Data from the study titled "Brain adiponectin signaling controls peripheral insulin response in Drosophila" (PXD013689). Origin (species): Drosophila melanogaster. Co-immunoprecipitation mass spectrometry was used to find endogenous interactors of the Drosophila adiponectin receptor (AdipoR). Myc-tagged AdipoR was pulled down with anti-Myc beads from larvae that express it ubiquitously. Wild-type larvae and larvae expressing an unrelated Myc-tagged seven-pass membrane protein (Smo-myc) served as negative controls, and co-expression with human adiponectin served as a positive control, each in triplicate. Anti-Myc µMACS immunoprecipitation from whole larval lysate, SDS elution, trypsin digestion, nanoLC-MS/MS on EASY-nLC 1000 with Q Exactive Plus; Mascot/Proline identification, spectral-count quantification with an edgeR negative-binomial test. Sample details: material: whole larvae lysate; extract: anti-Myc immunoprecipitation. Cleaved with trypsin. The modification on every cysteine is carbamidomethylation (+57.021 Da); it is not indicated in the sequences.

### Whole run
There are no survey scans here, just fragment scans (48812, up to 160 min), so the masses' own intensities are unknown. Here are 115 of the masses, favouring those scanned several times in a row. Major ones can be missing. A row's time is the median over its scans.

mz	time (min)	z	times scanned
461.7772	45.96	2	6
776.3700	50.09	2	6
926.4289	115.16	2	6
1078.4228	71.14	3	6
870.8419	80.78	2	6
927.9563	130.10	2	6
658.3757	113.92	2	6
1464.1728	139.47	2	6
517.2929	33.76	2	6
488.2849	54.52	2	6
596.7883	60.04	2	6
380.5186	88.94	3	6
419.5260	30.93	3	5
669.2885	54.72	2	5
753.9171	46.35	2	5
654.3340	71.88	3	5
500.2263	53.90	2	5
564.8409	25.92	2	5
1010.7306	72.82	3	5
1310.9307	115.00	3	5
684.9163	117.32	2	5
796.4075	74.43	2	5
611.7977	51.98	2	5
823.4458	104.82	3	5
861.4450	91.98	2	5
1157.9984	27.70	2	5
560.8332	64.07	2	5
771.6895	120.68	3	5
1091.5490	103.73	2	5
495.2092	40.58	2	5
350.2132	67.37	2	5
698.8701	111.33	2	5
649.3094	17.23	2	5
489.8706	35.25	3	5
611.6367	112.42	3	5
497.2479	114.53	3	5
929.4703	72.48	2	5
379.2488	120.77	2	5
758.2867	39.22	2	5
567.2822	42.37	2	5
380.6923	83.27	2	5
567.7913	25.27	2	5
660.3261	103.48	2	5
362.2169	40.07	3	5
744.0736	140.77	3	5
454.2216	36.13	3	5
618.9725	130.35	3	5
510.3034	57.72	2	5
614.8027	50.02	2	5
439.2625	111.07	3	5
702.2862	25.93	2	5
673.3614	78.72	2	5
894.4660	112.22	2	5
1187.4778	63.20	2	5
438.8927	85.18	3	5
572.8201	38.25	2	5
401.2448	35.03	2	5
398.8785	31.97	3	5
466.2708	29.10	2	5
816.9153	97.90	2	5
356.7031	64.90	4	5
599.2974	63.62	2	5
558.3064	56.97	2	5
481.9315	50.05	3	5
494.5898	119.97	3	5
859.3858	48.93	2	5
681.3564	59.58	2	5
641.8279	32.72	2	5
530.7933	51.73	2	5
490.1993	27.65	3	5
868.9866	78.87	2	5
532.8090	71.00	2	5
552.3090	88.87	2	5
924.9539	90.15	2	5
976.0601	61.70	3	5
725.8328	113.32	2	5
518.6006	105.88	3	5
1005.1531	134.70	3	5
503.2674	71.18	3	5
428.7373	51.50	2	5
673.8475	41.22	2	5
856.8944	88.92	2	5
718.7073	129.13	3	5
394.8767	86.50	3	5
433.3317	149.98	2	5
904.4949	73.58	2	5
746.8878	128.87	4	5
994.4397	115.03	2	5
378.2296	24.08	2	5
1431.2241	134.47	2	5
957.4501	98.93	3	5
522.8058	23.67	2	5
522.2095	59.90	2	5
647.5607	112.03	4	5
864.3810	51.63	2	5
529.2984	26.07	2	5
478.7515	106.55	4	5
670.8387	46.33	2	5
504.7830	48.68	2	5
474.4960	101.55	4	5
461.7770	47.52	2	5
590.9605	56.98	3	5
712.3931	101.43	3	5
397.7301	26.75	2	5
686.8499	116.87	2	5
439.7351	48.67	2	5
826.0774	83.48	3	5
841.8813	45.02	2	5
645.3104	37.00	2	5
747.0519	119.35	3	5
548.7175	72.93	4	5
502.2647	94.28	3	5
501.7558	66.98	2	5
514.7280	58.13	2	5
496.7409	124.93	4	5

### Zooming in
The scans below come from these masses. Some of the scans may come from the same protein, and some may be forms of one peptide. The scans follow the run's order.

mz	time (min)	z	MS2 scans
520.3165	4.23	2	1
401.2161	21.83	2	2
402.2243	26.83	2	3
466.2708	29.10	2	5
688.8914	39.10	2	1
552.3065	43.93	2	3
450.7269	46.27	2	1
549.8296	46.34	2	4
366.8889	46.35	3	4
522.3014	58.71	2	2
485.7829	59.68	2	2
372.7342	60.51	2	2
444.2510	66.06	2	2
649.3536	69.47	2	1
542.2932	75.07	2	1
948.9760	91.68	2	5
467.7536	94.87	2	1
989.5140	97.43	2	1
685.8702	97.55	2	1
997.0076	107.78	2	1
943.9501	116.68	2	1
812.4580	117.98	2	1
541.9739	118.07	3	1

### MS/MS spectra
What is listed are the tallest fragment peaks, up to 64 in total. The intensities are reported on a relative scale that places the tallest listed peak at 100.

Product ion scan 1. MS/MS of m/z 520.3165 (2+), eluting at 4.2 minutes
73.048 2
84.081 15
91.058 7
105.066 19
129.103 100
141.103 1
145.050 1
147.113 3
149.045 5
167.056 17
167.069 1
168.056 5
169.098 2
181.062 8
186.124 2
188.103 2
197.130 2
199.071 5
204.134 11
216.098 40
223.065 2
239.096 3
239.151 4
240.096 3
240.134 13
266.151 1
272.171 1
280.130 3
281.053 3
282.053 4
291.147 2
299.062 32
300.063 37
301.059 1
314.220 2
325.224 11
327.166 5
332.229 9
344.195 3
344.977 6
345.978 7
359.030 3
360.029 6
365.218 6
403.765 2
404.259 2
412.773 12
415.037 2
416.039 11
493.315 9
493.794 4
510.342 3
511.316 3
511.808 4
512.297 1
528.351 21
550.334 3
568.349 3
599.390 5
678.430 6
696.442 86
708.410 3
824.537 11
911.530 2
Matched peaks: {"84.081": "immonium K-NH3", "129.103": "y1-H2O", "147.113": "y1", "186.124": "y2-H2O", "188.103": "a2", "199.071": "b2-NH3", "204.134": "y2", "216.098": "b2", "266.151": "PAP internal", "314.220": "y3-H2O", "325.224": "PVK internal", "327.166": "b3-NH3", "332.229": "y3", "344.195": "b3", "365.218": "PAPV internal", "404.259": "y8-NH3++", "412.773": "y8++", "493.315": "PAPVK internal", "511.316": "precursor-H2O++", "511.808": "precursor-NH3++", "528.351": "y5", "550.334": "PAPVKG internal", "599.390": "y6", "696.442": "y7", "708.410": "b7", "824.537": "y8"}
Assignment: SQKPAPVKGK, confident, 99%
From: Large ribosomal subunit protein eL28 (RpL28, Q9VZS5)

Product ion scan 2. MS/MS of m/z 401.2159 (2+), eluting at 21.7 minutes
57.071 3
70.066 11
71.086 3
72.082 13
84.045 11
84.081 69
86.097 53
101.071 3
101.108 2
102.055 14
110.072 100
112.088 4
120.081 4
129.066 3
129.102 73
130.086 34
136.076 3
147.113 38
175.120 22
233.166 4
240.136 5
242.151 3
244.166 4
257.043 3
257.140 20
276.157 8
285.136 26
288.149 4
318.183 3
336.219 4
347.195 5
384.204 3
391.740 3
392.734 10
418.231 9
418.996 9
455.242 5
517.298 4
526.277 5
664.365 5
Matched peaks: {"72.082": "immonium V", "84.045": "immonium E-H2O", "84.081": "immonium K-NH3", "101.108": "immonium K", "102.055": "immonium E", "110.072": "immonium H", "120.081": "immonium F", "129.102": "y1-H2O", "130.086": "y1-NH3", "147.113": "y1", "242.151": "VAA internal", "257.140": "a2", "276.157": "y2", "285.136": "b2", "318.183": "FVA internal", "347.195": "y3", "384.204": "b3", "418.231": "y4", "455.242": "b4", "517.298": "y5", "526.277": "b5", "664.365": "y6"}
Assignment: HFVAAEK, confident, 99%
From: Short-chain dehydrogenase/reductase 3 (Ldsdh1, Q8SWZ9)

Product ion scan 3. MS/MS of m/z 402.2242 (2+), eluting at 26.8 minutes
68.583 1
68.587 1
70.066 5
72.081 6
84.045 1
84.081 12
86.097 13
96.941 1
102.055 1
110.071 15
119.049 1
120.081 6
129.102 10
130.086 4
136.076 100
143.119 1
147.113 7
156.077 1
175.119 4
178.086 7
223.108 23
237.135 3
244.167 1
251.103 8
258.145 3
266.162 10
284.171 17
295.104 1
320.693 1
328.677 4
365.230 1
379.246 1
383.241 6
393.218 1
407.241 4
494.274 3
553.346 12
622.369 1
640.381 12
Matched peaks: {"72.081": "immonium V", "84.081": "immonium K-NH3", "86.097": "immonium L/I", "110.071": "immonium H", "129.102": "y1-H2O", "130.086": "y1-NH3", "136.076": "immonium Y", "147.113": "y1", "223.108": "a2", "237.135": "VH internal", "251.103": "b2", "258.145": "SGI internal", "266.162": "y2-H2O", "284.171": "y2", "320.693": "y6++", "365.230": "y3-H2O", "383.241": "y3", "393.218": "precursor-H2O++", "407.241": "GIVH internal", "553.346": "y5", "622.369": "y6-H2O", "640.381": "y6"}
Assignment: YSGIVHK, confident, 99%
From: Large ribosomal subunit protein eL28 (RpL28, Q9VZS5)

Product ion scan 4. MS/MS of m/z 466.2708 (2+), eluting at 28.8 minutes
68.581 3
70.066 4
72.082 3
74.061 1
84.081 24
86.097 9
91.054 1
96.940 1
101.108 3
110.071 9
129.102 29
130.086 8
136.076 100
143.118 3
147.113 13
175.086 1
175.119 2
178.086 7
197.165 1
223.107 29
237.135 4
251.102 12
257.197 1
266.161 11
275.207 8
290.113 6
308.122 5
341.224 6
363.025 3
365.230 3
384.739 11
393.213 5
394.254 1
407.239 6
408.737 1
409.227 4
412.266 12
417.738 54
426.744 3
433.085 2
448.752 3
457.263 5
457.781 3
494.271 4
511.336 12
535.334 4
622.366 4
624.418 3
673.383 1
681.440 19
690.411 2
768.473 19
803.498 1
Relative to scan 3, this peptide measures about 128.09 Da heavier. Recurring here: that scan's b2 and y1. Shifted by that mass, divided by the ion's charge: scan 3's y2 to 412.266 (y3 here), y3 to 511.336 (y4 here), y5 to 681.440 (y6 here), y6 to 768.473 (y7 here), y6++ to 384.739 (y7++ here).
Matched peaks: {"72.082": "immonium V", "84.081": "immonium K-NH3", "86.097": "immonium L/I", "101.108": "immonium K", "110.071": "immonium H", "129.102": "y1-H2O", "130.086": "y1-NH3", "136.076": "immonium Y", "147.113": "y1", "223.107": "a2", "237.135": "VH internal", "251.102": "b2", "257.197": "y2-H2O", "266.161": "HK internal", "275.207": "y2", "290.113": "b3-H2O", "308.122": "b3", "341.224": "y6++", "365.230": "VHK internal", "384.739": "y7++", "394.254": "y3-H2O", "407.239": "GIVH internal", "412.266": "y3", "457.263": "precursor-H2O++", "511.336": "y4", "624.418": "y5", "681.440": "y6", "768.473": "y7"}
Assignment: YSGIVHKK, confident, 99%
From: Large ribosomal subunit protein eL28 (RpL28, Q9VZS5)

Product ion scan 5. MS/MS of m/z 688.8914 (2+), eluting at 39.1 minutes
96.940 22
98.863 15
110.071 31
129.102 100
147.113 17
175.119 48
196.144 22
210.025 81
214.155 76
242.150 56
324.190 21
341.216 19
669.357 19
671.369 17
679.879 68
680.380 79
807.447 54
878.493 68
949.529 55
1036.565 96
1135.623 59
Matched peaks: {"129.102": "y1-H2O", "147.113": "y1", "214.155": "a2", "242.150": "b2", "324.190": "b3-NH3", "341.216": "b3", "671.369": "b7", "679.879": "precursor-H2O++", "680.380": "precursor-NH3++", "807.447": "y8", "878.493": "y9", "949.529": "y10", "1036.565": "y11", "1135.623": "y12"}
Assignment: QLVSAATGTTATKK, confident, 99%
From: BcDNA.GH11023 (Nulp1, Q9Y109)

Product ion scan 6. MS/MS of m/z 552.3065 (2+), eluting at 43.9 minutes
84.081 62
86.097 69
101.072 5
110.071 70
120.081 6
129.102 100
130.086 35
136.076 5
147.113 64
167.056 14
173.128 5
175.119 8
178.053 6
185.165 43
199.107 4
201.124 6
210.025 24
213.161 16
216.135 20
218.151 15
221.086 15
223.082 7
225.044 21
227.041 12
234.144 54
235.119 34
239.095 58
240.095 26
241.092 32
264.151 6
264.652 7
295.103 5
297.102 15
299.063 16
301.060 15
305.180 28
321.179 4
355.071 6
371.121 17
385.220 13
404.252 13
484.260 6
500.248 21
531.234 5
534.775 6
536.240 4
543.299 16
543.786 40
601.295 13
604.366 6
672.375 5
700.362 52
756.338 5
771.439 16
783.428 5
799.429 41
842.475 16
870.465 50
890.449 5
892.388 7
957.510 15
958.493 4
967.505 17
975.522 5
Matched peaks: {"84.081": "immonium K-NH3", "86.097": "immonium L/I", "129.102": "y1-H2O", "130.086": "y1-NH3", "147.113": "y1", "173.128": "TV-CO internal", "201.124": "TV internal", "216.135": "y2-H2O", "234.144": "y2", "305.180": "y3", "385.220": "b3", "404.252": "y4", "500.248": "b4", "543.299": "precursor-H2O++", "601.295": "b5", "604.366": "y6", "700.362": "b6", "771.439": "a7", "799.429": "b7", "842.475": "a8", "870.465": "b8", "957.510": "b9"}
Assignment: RLDDTVVASK, confident, 99%
From: Exosome complex component RRP40 (Rrp40, Q8IPX7)

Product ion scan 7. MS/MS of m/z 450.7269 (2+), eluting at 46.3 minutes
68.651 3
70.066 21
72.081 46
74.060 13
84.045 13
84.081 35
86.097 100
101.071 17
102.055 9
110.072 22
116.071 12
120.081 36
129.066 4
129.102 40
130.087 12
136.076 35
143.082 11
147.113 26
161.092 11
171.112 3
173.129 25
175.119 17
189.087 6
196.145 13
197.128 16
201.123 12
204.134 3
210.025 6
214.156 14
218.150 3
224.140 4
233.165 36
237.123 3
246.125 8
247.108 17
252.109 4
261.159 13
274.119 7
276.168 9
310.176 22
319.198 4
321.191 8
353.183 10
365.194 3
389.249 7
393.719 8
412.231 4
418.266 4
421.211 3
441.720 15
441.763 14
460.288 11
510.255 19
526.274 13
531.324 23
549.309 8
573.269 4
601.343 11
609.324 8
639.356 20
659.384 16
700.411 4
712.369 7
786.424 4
Matched peaks: {"72.081": "immonium V", "74.060": "immonium T", "84.081": "immonium K-NH3", "129.102": "y1-H2O", "130.087": "y1-NH3", "136.076": "immonium Y", "147.113": "y1", "161.092": "a2", "189.087": "b2", "201.123": "y2-NH3", "218.150": "y2", "319.198": "y3", "418.266": "y4", "441.720": "precursor-H2O++", "549.309": "y5", "712.369": "y6"}
Assignment: STYMVTAK, confident, 99%
From: BcDNA.GH11023 (Nulp1, Q9Y109)
Further peaks fit a co-eluting peptide: LFINHAGK (2+), giving y2 204.134, b2 261.159, y4 412.231, y5 526.274, y6 639.356, y7 786.424

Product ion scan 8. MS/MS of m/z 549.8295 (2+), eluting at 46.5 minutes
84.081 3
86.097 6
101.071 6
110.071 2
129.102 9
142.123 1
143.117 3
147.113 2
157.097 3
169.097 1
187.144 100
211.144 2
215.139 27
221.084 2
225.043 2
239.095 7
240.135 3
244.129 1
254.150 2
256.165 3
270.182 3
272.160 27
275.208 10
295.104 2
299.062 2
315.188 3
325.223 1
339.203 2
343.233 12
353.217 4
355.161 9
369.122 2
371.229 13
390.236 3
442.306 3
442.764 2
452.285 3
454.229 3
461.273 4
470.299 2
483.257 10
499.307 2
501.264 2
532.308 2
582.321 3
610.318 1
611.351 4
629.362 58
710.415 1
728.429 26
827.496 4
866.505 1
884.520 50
Matched peaks: {"84.081": "immonium K-NH3", "86.097": "immonium L/I", "129.102": "y1-H2O", "147.113": "y1", "157.097": "GV internal", "169.097": "PA internal", "187.144": "a2", "215.139": "b2", "240.135": "PAA internal", "244.129": "DK internal", "254.150": "b3-H2O", "256.165": "GVV internal", "270.182": "LGV internal", "272.160": "b3", "275.208": "y2", "315.188": "y6++", "339.203": "VPAA internal", "343.233": "a4", "353.217": "b4-H2O", "355.161": "PAAD internal", "371.229": "b4", "390.236": "y3", "442.306": "a5", "442.764": "y9++", "452.285": "b5-H2O", "461.273": "y4", "470.299": "b5", "483.257": "PAADK internal", "499.307": "y10++", "532.308": "y5", "611.351": "y6-H2O", "629.362": "y6", "710.415": "y7-H2O", "728.429": "y7", "827.496": "y8", "866.505": "y9-H2O", "884.520": "y9"}
Assignment: TLGVVPAADKK, confident, 99%
From: Large ribosomal subunit protein eL28 (RpL28, Q9VZS5)

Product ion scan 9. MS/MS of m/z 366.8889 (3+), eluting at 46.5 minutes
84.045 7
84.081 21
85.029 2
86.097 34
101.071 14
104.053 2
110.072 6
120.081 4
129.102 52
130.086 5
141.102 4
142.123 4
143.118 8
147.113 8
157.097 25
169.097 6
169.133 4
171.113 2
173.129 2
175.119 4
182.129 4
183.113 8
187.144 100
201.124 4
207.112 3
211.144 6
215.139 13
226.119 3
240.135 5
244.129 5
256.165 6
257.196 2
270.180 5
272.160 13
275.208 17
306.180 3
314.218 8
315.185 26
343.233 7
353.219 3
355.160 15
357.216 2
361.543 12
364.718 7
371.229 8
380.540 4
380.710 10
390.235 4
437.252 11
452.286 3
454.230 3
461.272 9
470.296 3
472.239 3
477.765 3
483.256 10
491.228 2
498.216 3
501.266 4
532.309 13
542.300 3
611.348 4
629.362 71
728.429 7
Same neutral mass as scan 8, at another charge and at about the same time. Recurring here: scan 8's y1, y2, y3, y4, y5, y6, y6++ and y7.
Matched peaks: {"84.081": "immonium K-NH3", "86.097": "immonium L/I", "129.102": "y1-H2O", "130.086": "y1-NH3", "141.102": "PA-CO internal", "143.118": "LG-CO internal", "147.113": "y1", "157.097": "GV internal", "169.097": "PA internal", "171.113": "LG internal", "187.144": "a2", "215.139": "b2", "240.135": "PAA internal", "244.129": "DK internal", "256.165": "GVV internal", "257.196": "y2-H2O", "270.180": "LGV internal", "272.160": "b3", "275.208": "y2", "306.180": "y6-H2O++", "315.185": "y6++", "343.233": "a4", "353.219": "b4-H2O", "355.160": "PAAD internal", "364.718": "y7++", "371.229": "b4", "390.235": "y3", "452.286": "b5-H2O", "461.272": "y4", "470.296": "b5", "483.256": "PAADK internal", "532.309": "y5", "611.348": "y6-H2O", "629.362": "y6", "728.429": "y7"}
Assignment: TLGVVPAADKK, confident, 99%
From: Large ribosomal subunit protein eL28 (RpL28, Q9VZS5)

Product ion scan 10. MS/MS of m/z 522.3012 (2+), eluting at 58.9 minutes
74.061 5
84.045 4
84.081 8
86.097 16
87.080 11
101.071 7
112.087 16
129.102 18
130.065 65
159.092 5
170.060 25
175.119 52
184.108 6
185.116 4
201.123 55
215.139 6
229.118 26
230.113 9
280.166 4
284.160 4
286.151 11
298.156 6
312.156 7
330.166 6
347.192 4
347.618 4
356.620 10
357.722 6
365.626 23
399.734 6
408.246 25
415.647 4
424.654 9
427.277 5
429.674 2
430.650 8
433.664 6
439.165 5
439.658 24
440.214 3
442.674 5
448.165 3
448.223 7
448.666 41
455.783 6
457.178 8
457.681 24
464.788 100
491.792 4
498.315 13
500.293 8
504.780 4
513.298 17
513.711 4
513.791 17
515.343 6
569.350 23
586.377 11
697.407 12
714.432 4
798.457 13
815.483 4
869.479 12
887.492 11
Matched peaks: {"74.061": "immonium T", "84.045": "immonium Q-NH3", "86.097": "immonium L/I", "101.071": "immonium Q", "112.087": "immonium R-NH3", "175.119": "y1", "201.123": "a2", "215.139": "LT internal", "229.118": "b2", "230.113": "TQ internal", "312.156": "b3-H2O", "330.166": "b3", "357.722": "y6++", "399.734": "y7-NH3++", "408.246": "y7++", "427.277": "y3-NH3", "440.214": "b4-H2O", "455.783": "y8-H2O++", "464.788": "y8++", "498.315": "y4-NH3", "513.298": "precursor-H2O++", "513.791": "precursor-NH3++", "515.343": "y4", "569.350": "y5-NH3", "586.377": "y5", "697.407": "y6-NH3", "714.432": "y6", "798.457": "y7-NH3", "815.483": "y7", "869.479": "b8"}
Assignment: DLTQAALRR, confident, 99%
From: Large ribosomal subunit protein eL28 (RpL28, Q9VZS5)

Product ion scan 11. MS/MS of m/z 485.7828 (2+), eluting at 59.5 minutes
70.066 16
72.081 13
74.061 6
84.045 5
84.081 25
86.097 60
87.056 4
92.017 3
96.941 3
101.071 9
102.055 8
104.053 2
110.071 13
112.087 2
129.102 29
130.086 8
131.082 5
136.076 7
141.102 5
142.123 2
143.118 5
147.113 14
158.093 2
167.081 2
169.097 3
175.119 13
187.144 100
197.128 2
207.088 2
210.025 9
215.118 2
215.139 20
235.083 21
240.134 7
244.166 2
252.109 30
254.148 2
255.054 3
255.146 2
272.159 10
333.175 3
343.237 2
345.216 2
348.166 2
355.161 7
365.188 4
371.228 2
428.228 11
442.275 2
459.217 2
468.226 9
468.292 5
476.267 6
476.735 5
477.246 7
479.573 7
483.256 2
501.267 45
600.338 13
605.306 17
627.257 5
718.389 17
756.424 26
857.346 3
Relative to scan 8, this peptide measures about 128.09 Da lighter. Recurring here: scan 8's b2, b3, b4 and y1. Moved by the same mass: scan 8's y4 to 333.175 (y3 here), y6 to 501.267 (y5 here), y7 to 600.338 (y6 here), y9 to 756.424 (y8 here).
Matched peaks: {"70.066": "immonium P", "72.081": "immonium V", "74.061": "a1", "84.081": "immonium K-NH3", "86.097": "immonium L/I", "129.102": "y1-H2O", "130.086": "y1-NH3", "141.102": "PA-CO internal", "147.113": "y1", "169.097": "PA internal", "187.144": "a2", "197.128": "b2-H2O", "215.139": "b2", "240.134": "PAA internal", "244.166": "a3", "254.148": "b3-H2O", "272.159": "b3", "333.175": "y3", "355.161": "PAAD internal", "371.228": "b4", "483.256": "y5-H2O", "501.267": "y5", "600.338": "y6", "756.424": "y8"}
Assignment: TLGVVPAADK, confident, 99%
From: Large ribosomal subunit protein eL28 (RpL28, Q9VZS5)

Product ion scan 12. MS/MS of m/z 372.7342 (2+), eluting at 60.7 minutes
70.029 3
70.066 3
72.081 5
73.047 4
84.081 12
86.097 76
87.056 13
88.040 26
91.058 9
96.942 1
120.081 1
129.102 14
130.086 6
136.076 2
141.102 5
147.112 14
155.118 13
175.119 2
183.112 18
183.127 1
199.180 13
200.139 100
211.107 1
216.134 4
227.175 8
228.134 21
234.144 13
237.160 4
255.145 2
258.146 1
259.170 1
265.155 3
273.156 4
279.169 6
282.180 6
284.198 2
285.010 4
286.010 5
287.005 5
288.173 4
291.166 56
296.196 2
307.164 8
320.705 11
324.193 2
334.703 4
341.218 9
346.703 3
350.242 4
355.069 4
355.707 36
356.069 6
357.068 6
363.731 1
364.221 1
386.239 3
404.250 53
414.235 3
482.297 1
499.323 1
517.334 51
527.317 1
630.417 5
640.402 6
Matched peaks: {"84.081": "immonium K-NH3", "86.097": "immonium L/I", "87.056": "a1", "129.102": "y1-H2O", "130.086": "y1-NH3", "147.112": "y1", "199.180": "LL-CO internal", "200.139": "a2", "211.107": "b2-NH3", "216.134": "y2-H2O", "227.175": "LL internal", "228.134": "b2", "234.144": "y2", "258.146": "IGS internal", "259.170": "y5++", "273.156": "y3-H2O", "284.198": "LIG internal", "291.166": "y3", "324.193": "b3-NH3", "341.218": "b3", "363.731": "precursor-H2O++", "364.221": "precursor-NH3++", "386.239": "y4-H2O", "404.250": "y4", "499.323": "y5-H2O", "517.334": "y5", "630.417": "y6"}
Assignment: NLLIGSK, confident, 99%
From: Large ribosomal subunit protein eL28 (RpL28, Q9VZS5)

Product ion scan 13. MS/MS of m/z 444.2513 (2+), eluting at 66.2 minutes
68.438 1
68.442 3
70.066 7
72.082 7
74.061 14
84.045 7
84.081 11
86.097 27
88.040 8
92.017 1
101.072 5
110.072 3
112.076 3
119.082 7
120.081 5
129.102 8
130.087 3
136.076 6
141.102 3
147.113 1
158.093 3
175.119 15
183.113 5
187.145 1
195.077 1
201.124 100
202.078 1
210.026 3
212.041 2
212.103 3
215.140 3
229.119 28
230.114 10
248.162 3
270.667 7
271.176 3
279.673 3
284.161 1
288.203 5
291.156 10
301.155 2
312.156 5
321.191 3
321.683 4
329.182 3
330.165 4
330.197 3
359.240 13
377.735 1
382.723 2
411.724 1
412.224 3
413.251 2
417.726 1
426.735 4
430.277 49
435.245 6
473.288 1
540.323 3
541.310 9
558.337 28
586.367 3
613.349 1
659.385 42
Against scan 10, the neutral mass is about 156.10 Da lighter. The peaks in common include scan 10's b2, b3 and y1. Shifted by that mass, divided by the ion's charge: scan 10's y4 to 359.240 (y3 here), y5 to 430.277 (y4 here), y6 to 558.337 (y5 here), y6++ to 279.673 (y5++ here), y7 to 659.385 (y6 here).
Matched peaks: {"74.061": "immonium T", "84.045": "immonium Q-NH3", "86.097": "immonium L/I", "88.040": "a1", "101.072": "immonium Q", "158.093": "y1-NH3", "175.119": "y1", "187.145": "LT-CO internal", "201.124": "a2", "212.103": "TQ-H2O internal", "215.140": "LT internal", "229.119": "b2", "230.114": "TQ internal", "271.176": "y2-NH3", "279.673": "y5++", "288.203": "y2", "312.156": "b3-H2O", "321.191": "y6-H2O++", "321.683": "y6-NH3++", "330.165": "b3", "330.197": "y6++", "359.240": "y3", "377.735": "y7-H2O++", "413.251": "y4-NH3", "430.277": "y4", "435.245": "precursor-H2O++", "541.310": "y5-NH3", "558.337": "y5", "659.385": "y6"}
Assignment: DLTQAALR, confident, 99%
From: Large ribosomal subunit protein eL28 (RpL28, Q9VZS5)

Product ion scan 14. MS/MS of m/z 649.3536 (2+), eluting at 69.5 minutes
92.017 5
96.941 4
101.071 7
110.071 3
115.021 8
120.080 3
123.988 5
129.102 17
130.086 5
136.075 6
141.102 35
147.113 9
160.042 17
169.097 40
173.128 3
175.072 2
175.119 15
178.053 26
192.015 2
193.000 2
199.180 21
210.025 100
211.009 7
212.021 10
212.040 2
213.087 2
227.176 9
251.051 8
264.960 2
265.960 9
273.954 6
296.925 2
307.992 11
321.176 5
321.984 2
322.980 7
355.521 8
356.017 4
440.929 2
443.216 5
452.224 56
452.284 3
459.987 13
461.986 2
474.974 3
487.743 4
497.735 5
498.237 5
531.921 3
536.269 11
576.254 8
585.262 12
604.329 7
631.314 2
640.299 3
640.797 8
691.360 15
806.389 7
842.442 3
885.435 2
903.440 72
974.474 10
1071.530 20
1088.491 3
Matched peaks: {"129.102": "y1-H2O", "130.086": "y1-NH3", "147.113": "y1", "199.180": "a2", "227.176": "b2", "321.176": "y3", "443.216": "y9-H2O++", "452.224": "y9++", "487.743": "y10++", "536.269": "y11++", "604.329": "y6", "691.360": "y7", "806.389": "y8", "885.435": "y9-H2O", "903.440": "y9", "974.474": "y10", "1071.530": "y11"}
Assignment: LLPAPDSPSVSSK, confident, 99%
From: BcDNA.GH11023 (Nulp1, Q9Y109)

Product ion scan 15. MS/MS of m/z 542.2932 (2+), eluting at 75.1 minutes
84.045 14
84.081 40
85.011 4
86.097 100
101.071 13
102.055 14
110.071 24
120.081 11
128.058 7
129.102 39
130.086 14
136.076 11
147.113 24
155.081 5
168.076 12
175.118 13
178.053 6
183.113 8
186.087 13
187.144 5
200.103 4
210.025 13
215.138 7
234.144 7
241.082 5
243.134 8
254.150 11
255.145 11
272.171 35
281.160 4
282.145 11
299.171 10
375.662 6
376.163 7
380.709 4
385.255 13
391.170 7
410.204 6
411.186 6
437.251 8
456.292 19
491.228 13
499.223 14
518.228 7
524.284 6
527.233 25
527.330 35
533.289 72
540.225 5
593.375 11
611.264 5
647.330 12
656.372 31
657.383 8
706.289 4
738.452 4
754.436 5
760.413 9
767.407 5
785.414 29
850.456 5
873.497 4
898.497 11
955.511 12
Matched peaks: {"84.045": "immonium E-H2O", "86.097": "immonium L/I", "101.071": "a1", "102.055": "immonium E", "168.076": "b2-H2O", "175.118": "y1", "186.087": "b2", "215.138": "LE-CO internal", "243.134": "LE internal", "255.145": "y2-NH3", "272.171": "y2", "281.160": "b3-H2O", "282.145": "b3-NH3", "299.171": "b3", "385.255": "y3", "410.204": "b4-H2O", "411.186": "b4-NH3", "456.292": "y4", "527.330": "y5", "533.289": "precursor-H2O++", "540.225": "b5-NH3", "611.264": "b6-NH3", "656.372": "y6", "767.407": "y7-H2O", "785.414": "y7", "898.497": "y8", "955.511": "y9"}
Assignment: QGLEEAAIPR, confident, 99%
From: Short-chain dehydrogenase/reductase 3 (Ldsdh1, Q8SWZ9)

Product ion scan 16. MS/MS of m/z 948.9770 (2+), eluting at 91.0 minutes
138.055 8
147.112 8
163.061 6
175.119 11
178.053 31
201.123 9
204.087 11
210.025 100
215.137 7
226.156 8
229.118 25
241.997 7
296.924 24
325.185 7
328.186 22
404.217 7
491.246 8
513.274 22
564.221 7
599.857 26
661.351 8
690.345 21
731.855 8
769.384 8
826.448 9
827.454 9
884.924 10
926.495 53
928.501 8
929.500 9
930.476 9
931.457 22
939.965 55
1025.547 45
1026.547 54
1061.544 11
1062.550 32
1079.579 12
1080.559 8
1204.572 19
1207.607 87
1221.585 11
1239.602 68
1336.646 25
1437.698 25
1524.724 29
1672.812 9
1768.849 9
Matched peaks: {"175.119": "y1", "226.156": "b2", "690.345": "b6", "769.384": "y7", "884.924": "y16++", "939.965": "precursor-H2O++", "1207.607": "y11", "1336.646": "y12", "1437.698": "y13", "1524.724": "y14", "1768.849": "y16"}
Assignment: KPFSTEPNNLASVSSYR, confident, 99%
From: Large ribosomal subunit protein eL28 (RpL28, Q9VZS5)

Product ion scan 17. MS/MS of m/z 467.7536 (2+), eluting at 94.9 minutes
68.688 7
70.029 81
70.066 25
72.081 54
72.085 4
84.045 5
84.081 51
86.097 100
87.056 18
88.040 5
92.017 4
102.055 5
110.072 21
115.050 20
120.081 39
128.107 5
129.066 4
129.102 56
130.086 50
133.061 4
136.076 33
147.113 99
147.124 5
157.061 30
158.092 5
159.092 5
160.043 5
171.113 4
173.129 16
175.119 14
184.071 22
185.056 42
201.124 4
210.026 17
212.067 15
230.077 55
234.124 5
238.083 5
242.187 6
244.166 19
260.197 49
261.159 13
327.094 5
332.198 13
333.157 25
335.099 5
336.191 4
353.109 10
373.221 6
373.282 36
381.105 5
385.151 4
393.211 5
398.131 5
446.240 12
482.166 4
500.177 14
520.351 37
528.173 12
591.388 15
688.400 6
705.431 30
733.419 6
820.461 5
Matched peaks: {"84.081": "immonium K-NH3", "86.097": "immonium L/I", "87.056": "a1", "120.081": "immonium F", "129.102": "y1-H2O", "130.086": "y1-NH3", "147.113": "y1", "212.067": "b2-H2O", "230.077": "b2", "242.187": "y2-H2O", "260.197": "y2", "261.159": "FL internal", "327.094": "b3-NH3", "332.198": "AFL internal", "333.157": "NAF internal", "373.282": "y3", "398.131": "b4-NH3", "446.240": "NAFL internal", "520.351": "y4", "591.388": "y5", "688.400": "y6-NH3", "705.431": "y6", "820.461": "y7"}
Assignment: NN[+0.9840]NAFLLK, probable, 90%; else N[+0.9840]NNAFLLK, unlikely, 5%
From: Large ribosomal subunit protein eL28 (RpL28, Q9VZS5)

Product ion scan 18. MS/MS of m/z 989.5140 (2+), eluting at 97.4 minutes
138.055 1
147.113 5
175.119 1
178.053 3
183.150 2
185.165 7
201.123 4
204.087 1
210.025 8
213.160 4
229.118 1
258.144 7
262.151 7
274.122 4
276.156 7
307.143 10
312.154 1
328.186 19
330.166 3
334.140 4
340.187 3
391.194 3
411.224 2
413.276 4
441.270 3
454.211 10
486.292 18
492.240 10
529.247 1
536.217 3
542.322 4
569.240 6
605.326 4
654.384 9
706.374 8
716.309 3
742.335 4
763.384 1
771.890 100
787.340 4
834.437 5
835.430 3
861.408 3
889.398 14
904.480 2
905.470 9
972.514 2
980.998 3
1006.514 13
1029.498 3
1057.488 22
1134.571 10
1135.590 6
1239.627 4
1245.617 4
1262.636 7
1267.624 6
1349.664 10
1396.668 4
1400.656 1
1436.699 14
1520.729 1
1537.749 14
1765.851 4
Matched peaks: {"175.119": "y1", "185.165": "a2", "213.160": "b2", "262.151": "y2", "312.154": "DIT-H2O internal", "328.186": "b3", "330.166": "DIT internal", "391.194": "y3", "413.276": "a4", "441.270": "b4", "492.240": "y4", "542.322": "b5", "605.326": "y5", "706.374": "y6", "834.437": "y7", "905.470": "y8", "980.998": "precursor-NH3++", "1006.514": "y9", "1134.571": "y10", "1245.617": "y11-NH3", "1262.636": "y11", "1349.664": "y12", "1436.699": "y13", "1520.729": "y14-NH3", "1537.749": "y14", "1765.851": "y16"}
Assignment: IVDITSSQQTAQTLTESR, probable, 90%
From: ATP-dependent RNA helicase (cg9143, Q6NQY9)

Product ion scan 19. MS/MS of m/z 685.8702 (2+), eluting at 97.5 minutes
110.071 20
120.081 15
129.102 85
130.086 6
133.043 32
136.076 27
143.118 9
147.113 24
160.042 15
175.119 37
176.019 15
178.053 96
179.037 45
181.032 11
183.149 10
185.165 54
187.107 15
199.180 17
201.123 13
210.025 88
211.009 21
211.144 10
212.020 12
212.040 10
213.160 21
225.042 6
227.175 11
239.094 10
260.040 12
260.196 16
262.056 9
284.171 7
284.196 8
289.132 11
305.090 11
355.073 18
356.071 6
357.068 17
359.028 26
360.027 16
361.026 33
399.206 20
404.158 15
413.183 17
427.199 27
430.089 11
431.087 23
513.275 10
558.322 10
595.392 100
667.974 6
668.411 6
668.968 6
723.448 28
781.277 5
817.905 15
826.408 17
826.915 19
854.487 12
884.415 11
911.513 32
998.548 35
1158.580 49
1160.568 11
Matched peaks: {"133.043": "immonium C(cam)", "175.119": "y1", "185.165": "a2", "213.160": "b2", "305.090": "CSG internal", "404.158": "VCSG internal", "595.392": "y5", "723.448": "y6", "854.487": "y7", "911.513": "y8", "998.548": "y9", "1158.580": "y10"}
Assignment: LVCSGMQPPLIR, confident, 99%
From: Lethal (3) 72Dn, isoform B (l(3)72Dn, M9PFG1)

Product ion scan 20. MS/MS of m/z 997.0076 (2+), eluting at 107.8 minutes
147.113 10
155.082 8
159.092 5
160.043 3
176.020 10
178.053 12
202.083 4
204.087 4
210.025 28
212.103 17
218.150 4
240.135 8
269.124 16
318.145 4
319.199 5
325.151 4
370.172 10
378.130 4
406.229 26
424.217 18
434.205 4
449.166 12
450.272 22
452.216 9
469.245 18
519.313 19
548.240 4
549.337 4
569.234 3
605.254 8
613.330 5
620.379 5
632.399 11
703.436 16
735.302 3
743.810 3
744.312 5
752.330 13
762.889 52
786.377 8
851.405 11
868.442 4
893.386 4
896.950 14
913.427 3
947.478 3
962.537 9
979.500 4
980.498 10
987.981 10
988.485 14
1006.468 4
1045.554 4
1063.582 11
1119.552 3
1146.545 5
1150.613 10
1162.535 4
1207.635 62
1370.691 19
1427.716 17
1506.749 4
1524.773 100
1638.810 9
Matched peaks: {"147.113": "y1", "155.082": "GP internal", "212.103": "PN internal", "218.150": "y2", "240.135": "b3-H2O", "269.124": "GPN internal", "318.145": "PGY internal", "319.199": "y3", "370.172": "TGPN internal", "406.229": "y4", "452.216": "b5-NH3", "469.245": "b5", "519.313": "y5", "632.399": "y6", "703.436": "y7", "762.889": "y15++", "786.377": "b8", "868.442": "y17++", "896.950": "y18++", "947.478": "y19++", "962.537": "y9", "988.485": "precursor-NH3++", "1063.582": "y10", "1150.613": "y11", "1207.635": "y12", "1370.691": "y13", "1427.716": "y14", "1506.749": "y15-H2O", "1524.773": "y15", "1638.810": "y16"}
Assignment: VTGPNPGYGSTCVALLSTAK, confident, 99%
From: RH49330p (Sccpdh2, Q9VG81)

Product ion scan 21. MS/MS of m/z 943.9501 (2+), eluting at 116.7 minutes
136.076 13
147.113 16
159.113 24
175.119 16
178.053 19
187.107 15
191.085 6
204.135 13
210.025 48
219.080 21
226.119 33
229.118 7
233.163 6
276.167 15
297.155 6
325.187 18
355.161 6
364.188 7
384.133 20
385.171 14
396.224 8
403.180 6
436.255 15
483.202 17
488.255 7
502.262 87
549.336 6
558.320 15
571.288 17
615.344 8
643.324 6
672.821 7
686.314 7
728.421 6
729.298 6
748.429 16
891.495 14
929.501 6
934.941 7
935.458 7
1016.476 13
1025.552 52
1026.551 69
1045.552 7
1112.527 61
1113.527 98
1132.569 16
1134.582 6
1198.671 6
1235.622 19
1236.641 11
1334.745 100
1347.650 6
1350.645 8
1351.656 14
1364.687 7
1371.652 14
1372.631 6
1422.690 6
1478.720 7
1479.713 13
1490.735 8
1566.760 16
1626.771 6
Matched peaks: {"136.076": "immonium Y", "175.119": "y1", "233.163": "a2", "276.167": "y2", "502.262": "y4", "615.344": "y5", "728.421": "y6", "891.495": "y7", "934.941": "precursor-NH3++", "1134.582": "y9", "1235.622": "y10", "1347.650": "y11-NH3", "1364.687": "y11"}
Assignment: IFTCETNEYLIPETR with an M+1 precursor, probable, 90%
From: Lethal (3) 72Dn, isoform B (l(3)72Dn, M9PFG1)

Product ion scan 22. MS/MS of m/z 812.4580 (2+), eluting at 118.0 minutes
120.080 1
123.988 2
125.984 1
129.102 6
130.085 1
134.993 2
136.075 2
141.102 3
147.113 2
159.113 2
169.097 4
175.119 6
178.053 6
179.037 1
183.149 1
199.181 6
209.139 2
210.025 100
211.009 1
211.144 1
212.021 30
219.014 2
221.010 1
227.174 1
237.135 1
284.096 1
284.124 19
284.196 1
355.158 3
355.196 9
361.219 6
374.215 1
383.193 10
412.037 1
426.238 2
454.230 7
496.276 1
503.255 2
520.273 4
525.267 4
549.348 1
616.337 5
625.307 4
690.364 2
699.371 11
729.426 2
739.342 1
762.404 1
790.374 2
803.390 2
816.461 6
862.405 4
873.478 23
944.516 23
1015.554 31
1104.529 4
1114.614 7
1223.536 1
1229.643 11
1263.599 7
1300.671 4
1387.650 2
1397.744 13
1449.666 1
Matched peaks: {"175.119": "y1", "199.181": "a2", "227.174": "b2", "284.124": "PAD internal", "374.215": "y3", "383.193": "PADV internal", "454.230": "PADVA internal", "503.255": "y4", "525.267": "PADVAA internal", "616.337": "y5", "690.364": "y14-H2O++", "699.371": "y14++", "729.426": "y6", "816.461": "y7", "873.478": "y8", "944.516": "y9", "1015.554": "y10", "1114.614": "y11", "1229.643": "y12", "1300.671": "y13", "1397.744": "y14"}
Assignment: LIPADVAAGSIIEAQR, confident, 99%
From: Short-chain dehydrogenase/reductase 3 (Ldsdh1, Q8SWZ9)

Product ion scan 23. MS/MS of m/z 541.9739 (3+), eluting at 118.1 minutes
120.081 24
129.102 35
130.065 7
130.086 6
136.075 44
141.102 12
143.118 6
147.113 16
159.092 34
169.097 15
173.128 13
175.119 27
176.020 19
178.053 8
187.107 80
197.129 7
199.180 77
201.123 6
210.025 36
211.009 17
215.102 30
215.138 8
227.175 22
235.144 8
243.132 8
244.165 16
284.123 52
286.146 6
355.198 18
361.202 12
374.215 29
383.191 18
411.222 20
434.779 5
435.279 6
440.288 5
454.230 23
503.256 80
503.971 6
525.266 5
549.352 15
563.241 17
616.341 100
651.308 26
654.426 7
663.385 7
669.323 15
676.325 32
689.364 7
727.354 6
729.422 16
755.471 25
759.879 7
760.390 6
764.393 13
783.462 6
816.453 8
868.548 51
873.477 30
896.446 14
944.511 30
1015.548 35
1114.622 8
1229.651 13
The same neutral mass as scan 22, at another charge and at about the same time. The peaks in common include scan 22's y5, y6, y7, y8, y9, y10, y11 and y12.
Matched peaks: {"175.119": "y1", "199.180": "a2", "227.175": "b2", "284.123": "PAD internal", "286.146": "y2-NH3", "374.215": "y3", "383.191": "PADV internal", "454.230": "PADVA internal", "503.256": "y4", "525.266": "PADVAA internal", "616.341": "y5", "729.422": "y6", "816.453": "y7", "873.477": "y8", "944.511": "y9", "1015.548": "y10", "1114.622": "y11", "1229.651": "y12"}
Assignment: LIPADVAAGSIIEAQR, confident, 99%
From: Short-chain dehydrogenase/reductase 3 (Ldsdh1, Q8SWZ9)

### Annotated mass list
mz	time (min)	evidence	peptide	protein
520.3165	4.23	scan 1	SQKPAPVKGK	RpL28
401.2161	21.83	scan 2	HFVAAEK	Ldsdh1
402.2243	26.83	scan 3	YSGIVHK	RpL28
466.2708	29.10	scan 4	YSGIVHKK	RpL28
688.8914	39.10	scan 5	QLVSAATGTTATKK	Nulp1
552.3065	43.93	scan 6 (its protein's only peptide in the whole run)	RLDDTVVASK	Rrp40 (rests on one peptide)
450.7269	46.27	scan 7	STYMVTAK	Nulp1
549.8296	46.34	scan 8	TLGVVPAADKK	RpL28
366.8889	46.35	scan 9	TLGVVPAADKK	RpL28
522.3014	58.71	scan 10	DLTQAALRR	RpL28
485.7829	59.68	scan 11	TLGVVPAADK	RpL28
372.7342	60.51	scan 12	NLLIGSK	RpL28
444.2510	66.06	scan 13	DLTQAALR	RpL28
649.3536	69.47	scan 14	LLPAPDSPSVSSK	Nulp1
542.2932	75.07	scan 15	QGLEEAAIPR	Ldsdh1
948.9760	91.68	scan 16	KPFSTEPNNLASVSSYR	RpL28
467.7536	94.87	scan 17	NN[+0.9840]NAFLLK (site uncertain)	RpL28
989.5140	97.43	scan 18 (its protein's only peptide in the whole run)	IVDITSSQQTAQTLTESR	ATP-dependent RNA helicase (Q6NQY9) (rests on one peptide)
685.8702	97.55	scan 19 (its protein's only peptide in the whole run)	LVCSGMQPPLIR	l(3)72Dn (rests on one peptide)
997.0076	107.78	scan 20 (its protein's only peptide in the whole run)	VTGPNPGYGSTCVALLSTAK	Sccpdh2 (rests on one peptide)
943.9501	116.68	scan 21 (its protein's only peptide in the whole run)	IFTCETNEYLIPETR with an M+1 precursor	l(3)72Dn (rests on one peptide)
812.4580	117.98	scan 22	LIPADVAAGSIIEAQR	Ldsdh1
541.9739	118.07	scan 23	LIPADVAAGSIIEAQR	Ldsdh1

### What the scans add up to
- Scans 1, 3, 4, 8, 9, 10, 11, 12, 13, 16 and 17: 10 peptides of Large ribosomal subunit protein eL28 (RpL28, Q9VZS5). These scans cover residues 14-21, 27-62, 99-105, 109-117 and 124-133 of its 144 residues.
- Scans 2, 15, 22 and 23: 3 peptides of Short-chain dehydrogenase/reductase 3 (Ldsdh1, Q8SWZ9). These scans cover residues 262-294 of its 320 residues.
- Scans 5, 7 and 14: 3 peptides of BcDNA.GH11023 (Nulp1, Q9Y109). These scans cover residues 138-151, 190-197 and 212-224 of its 702 residues.
- Scans 19 and 21: 2 peptides of Lethal (3) 72Dn, isoform B (l(3)72Dn, M9PFG1). These scans cover residues 254-265 and 571-585 of its 699 residues.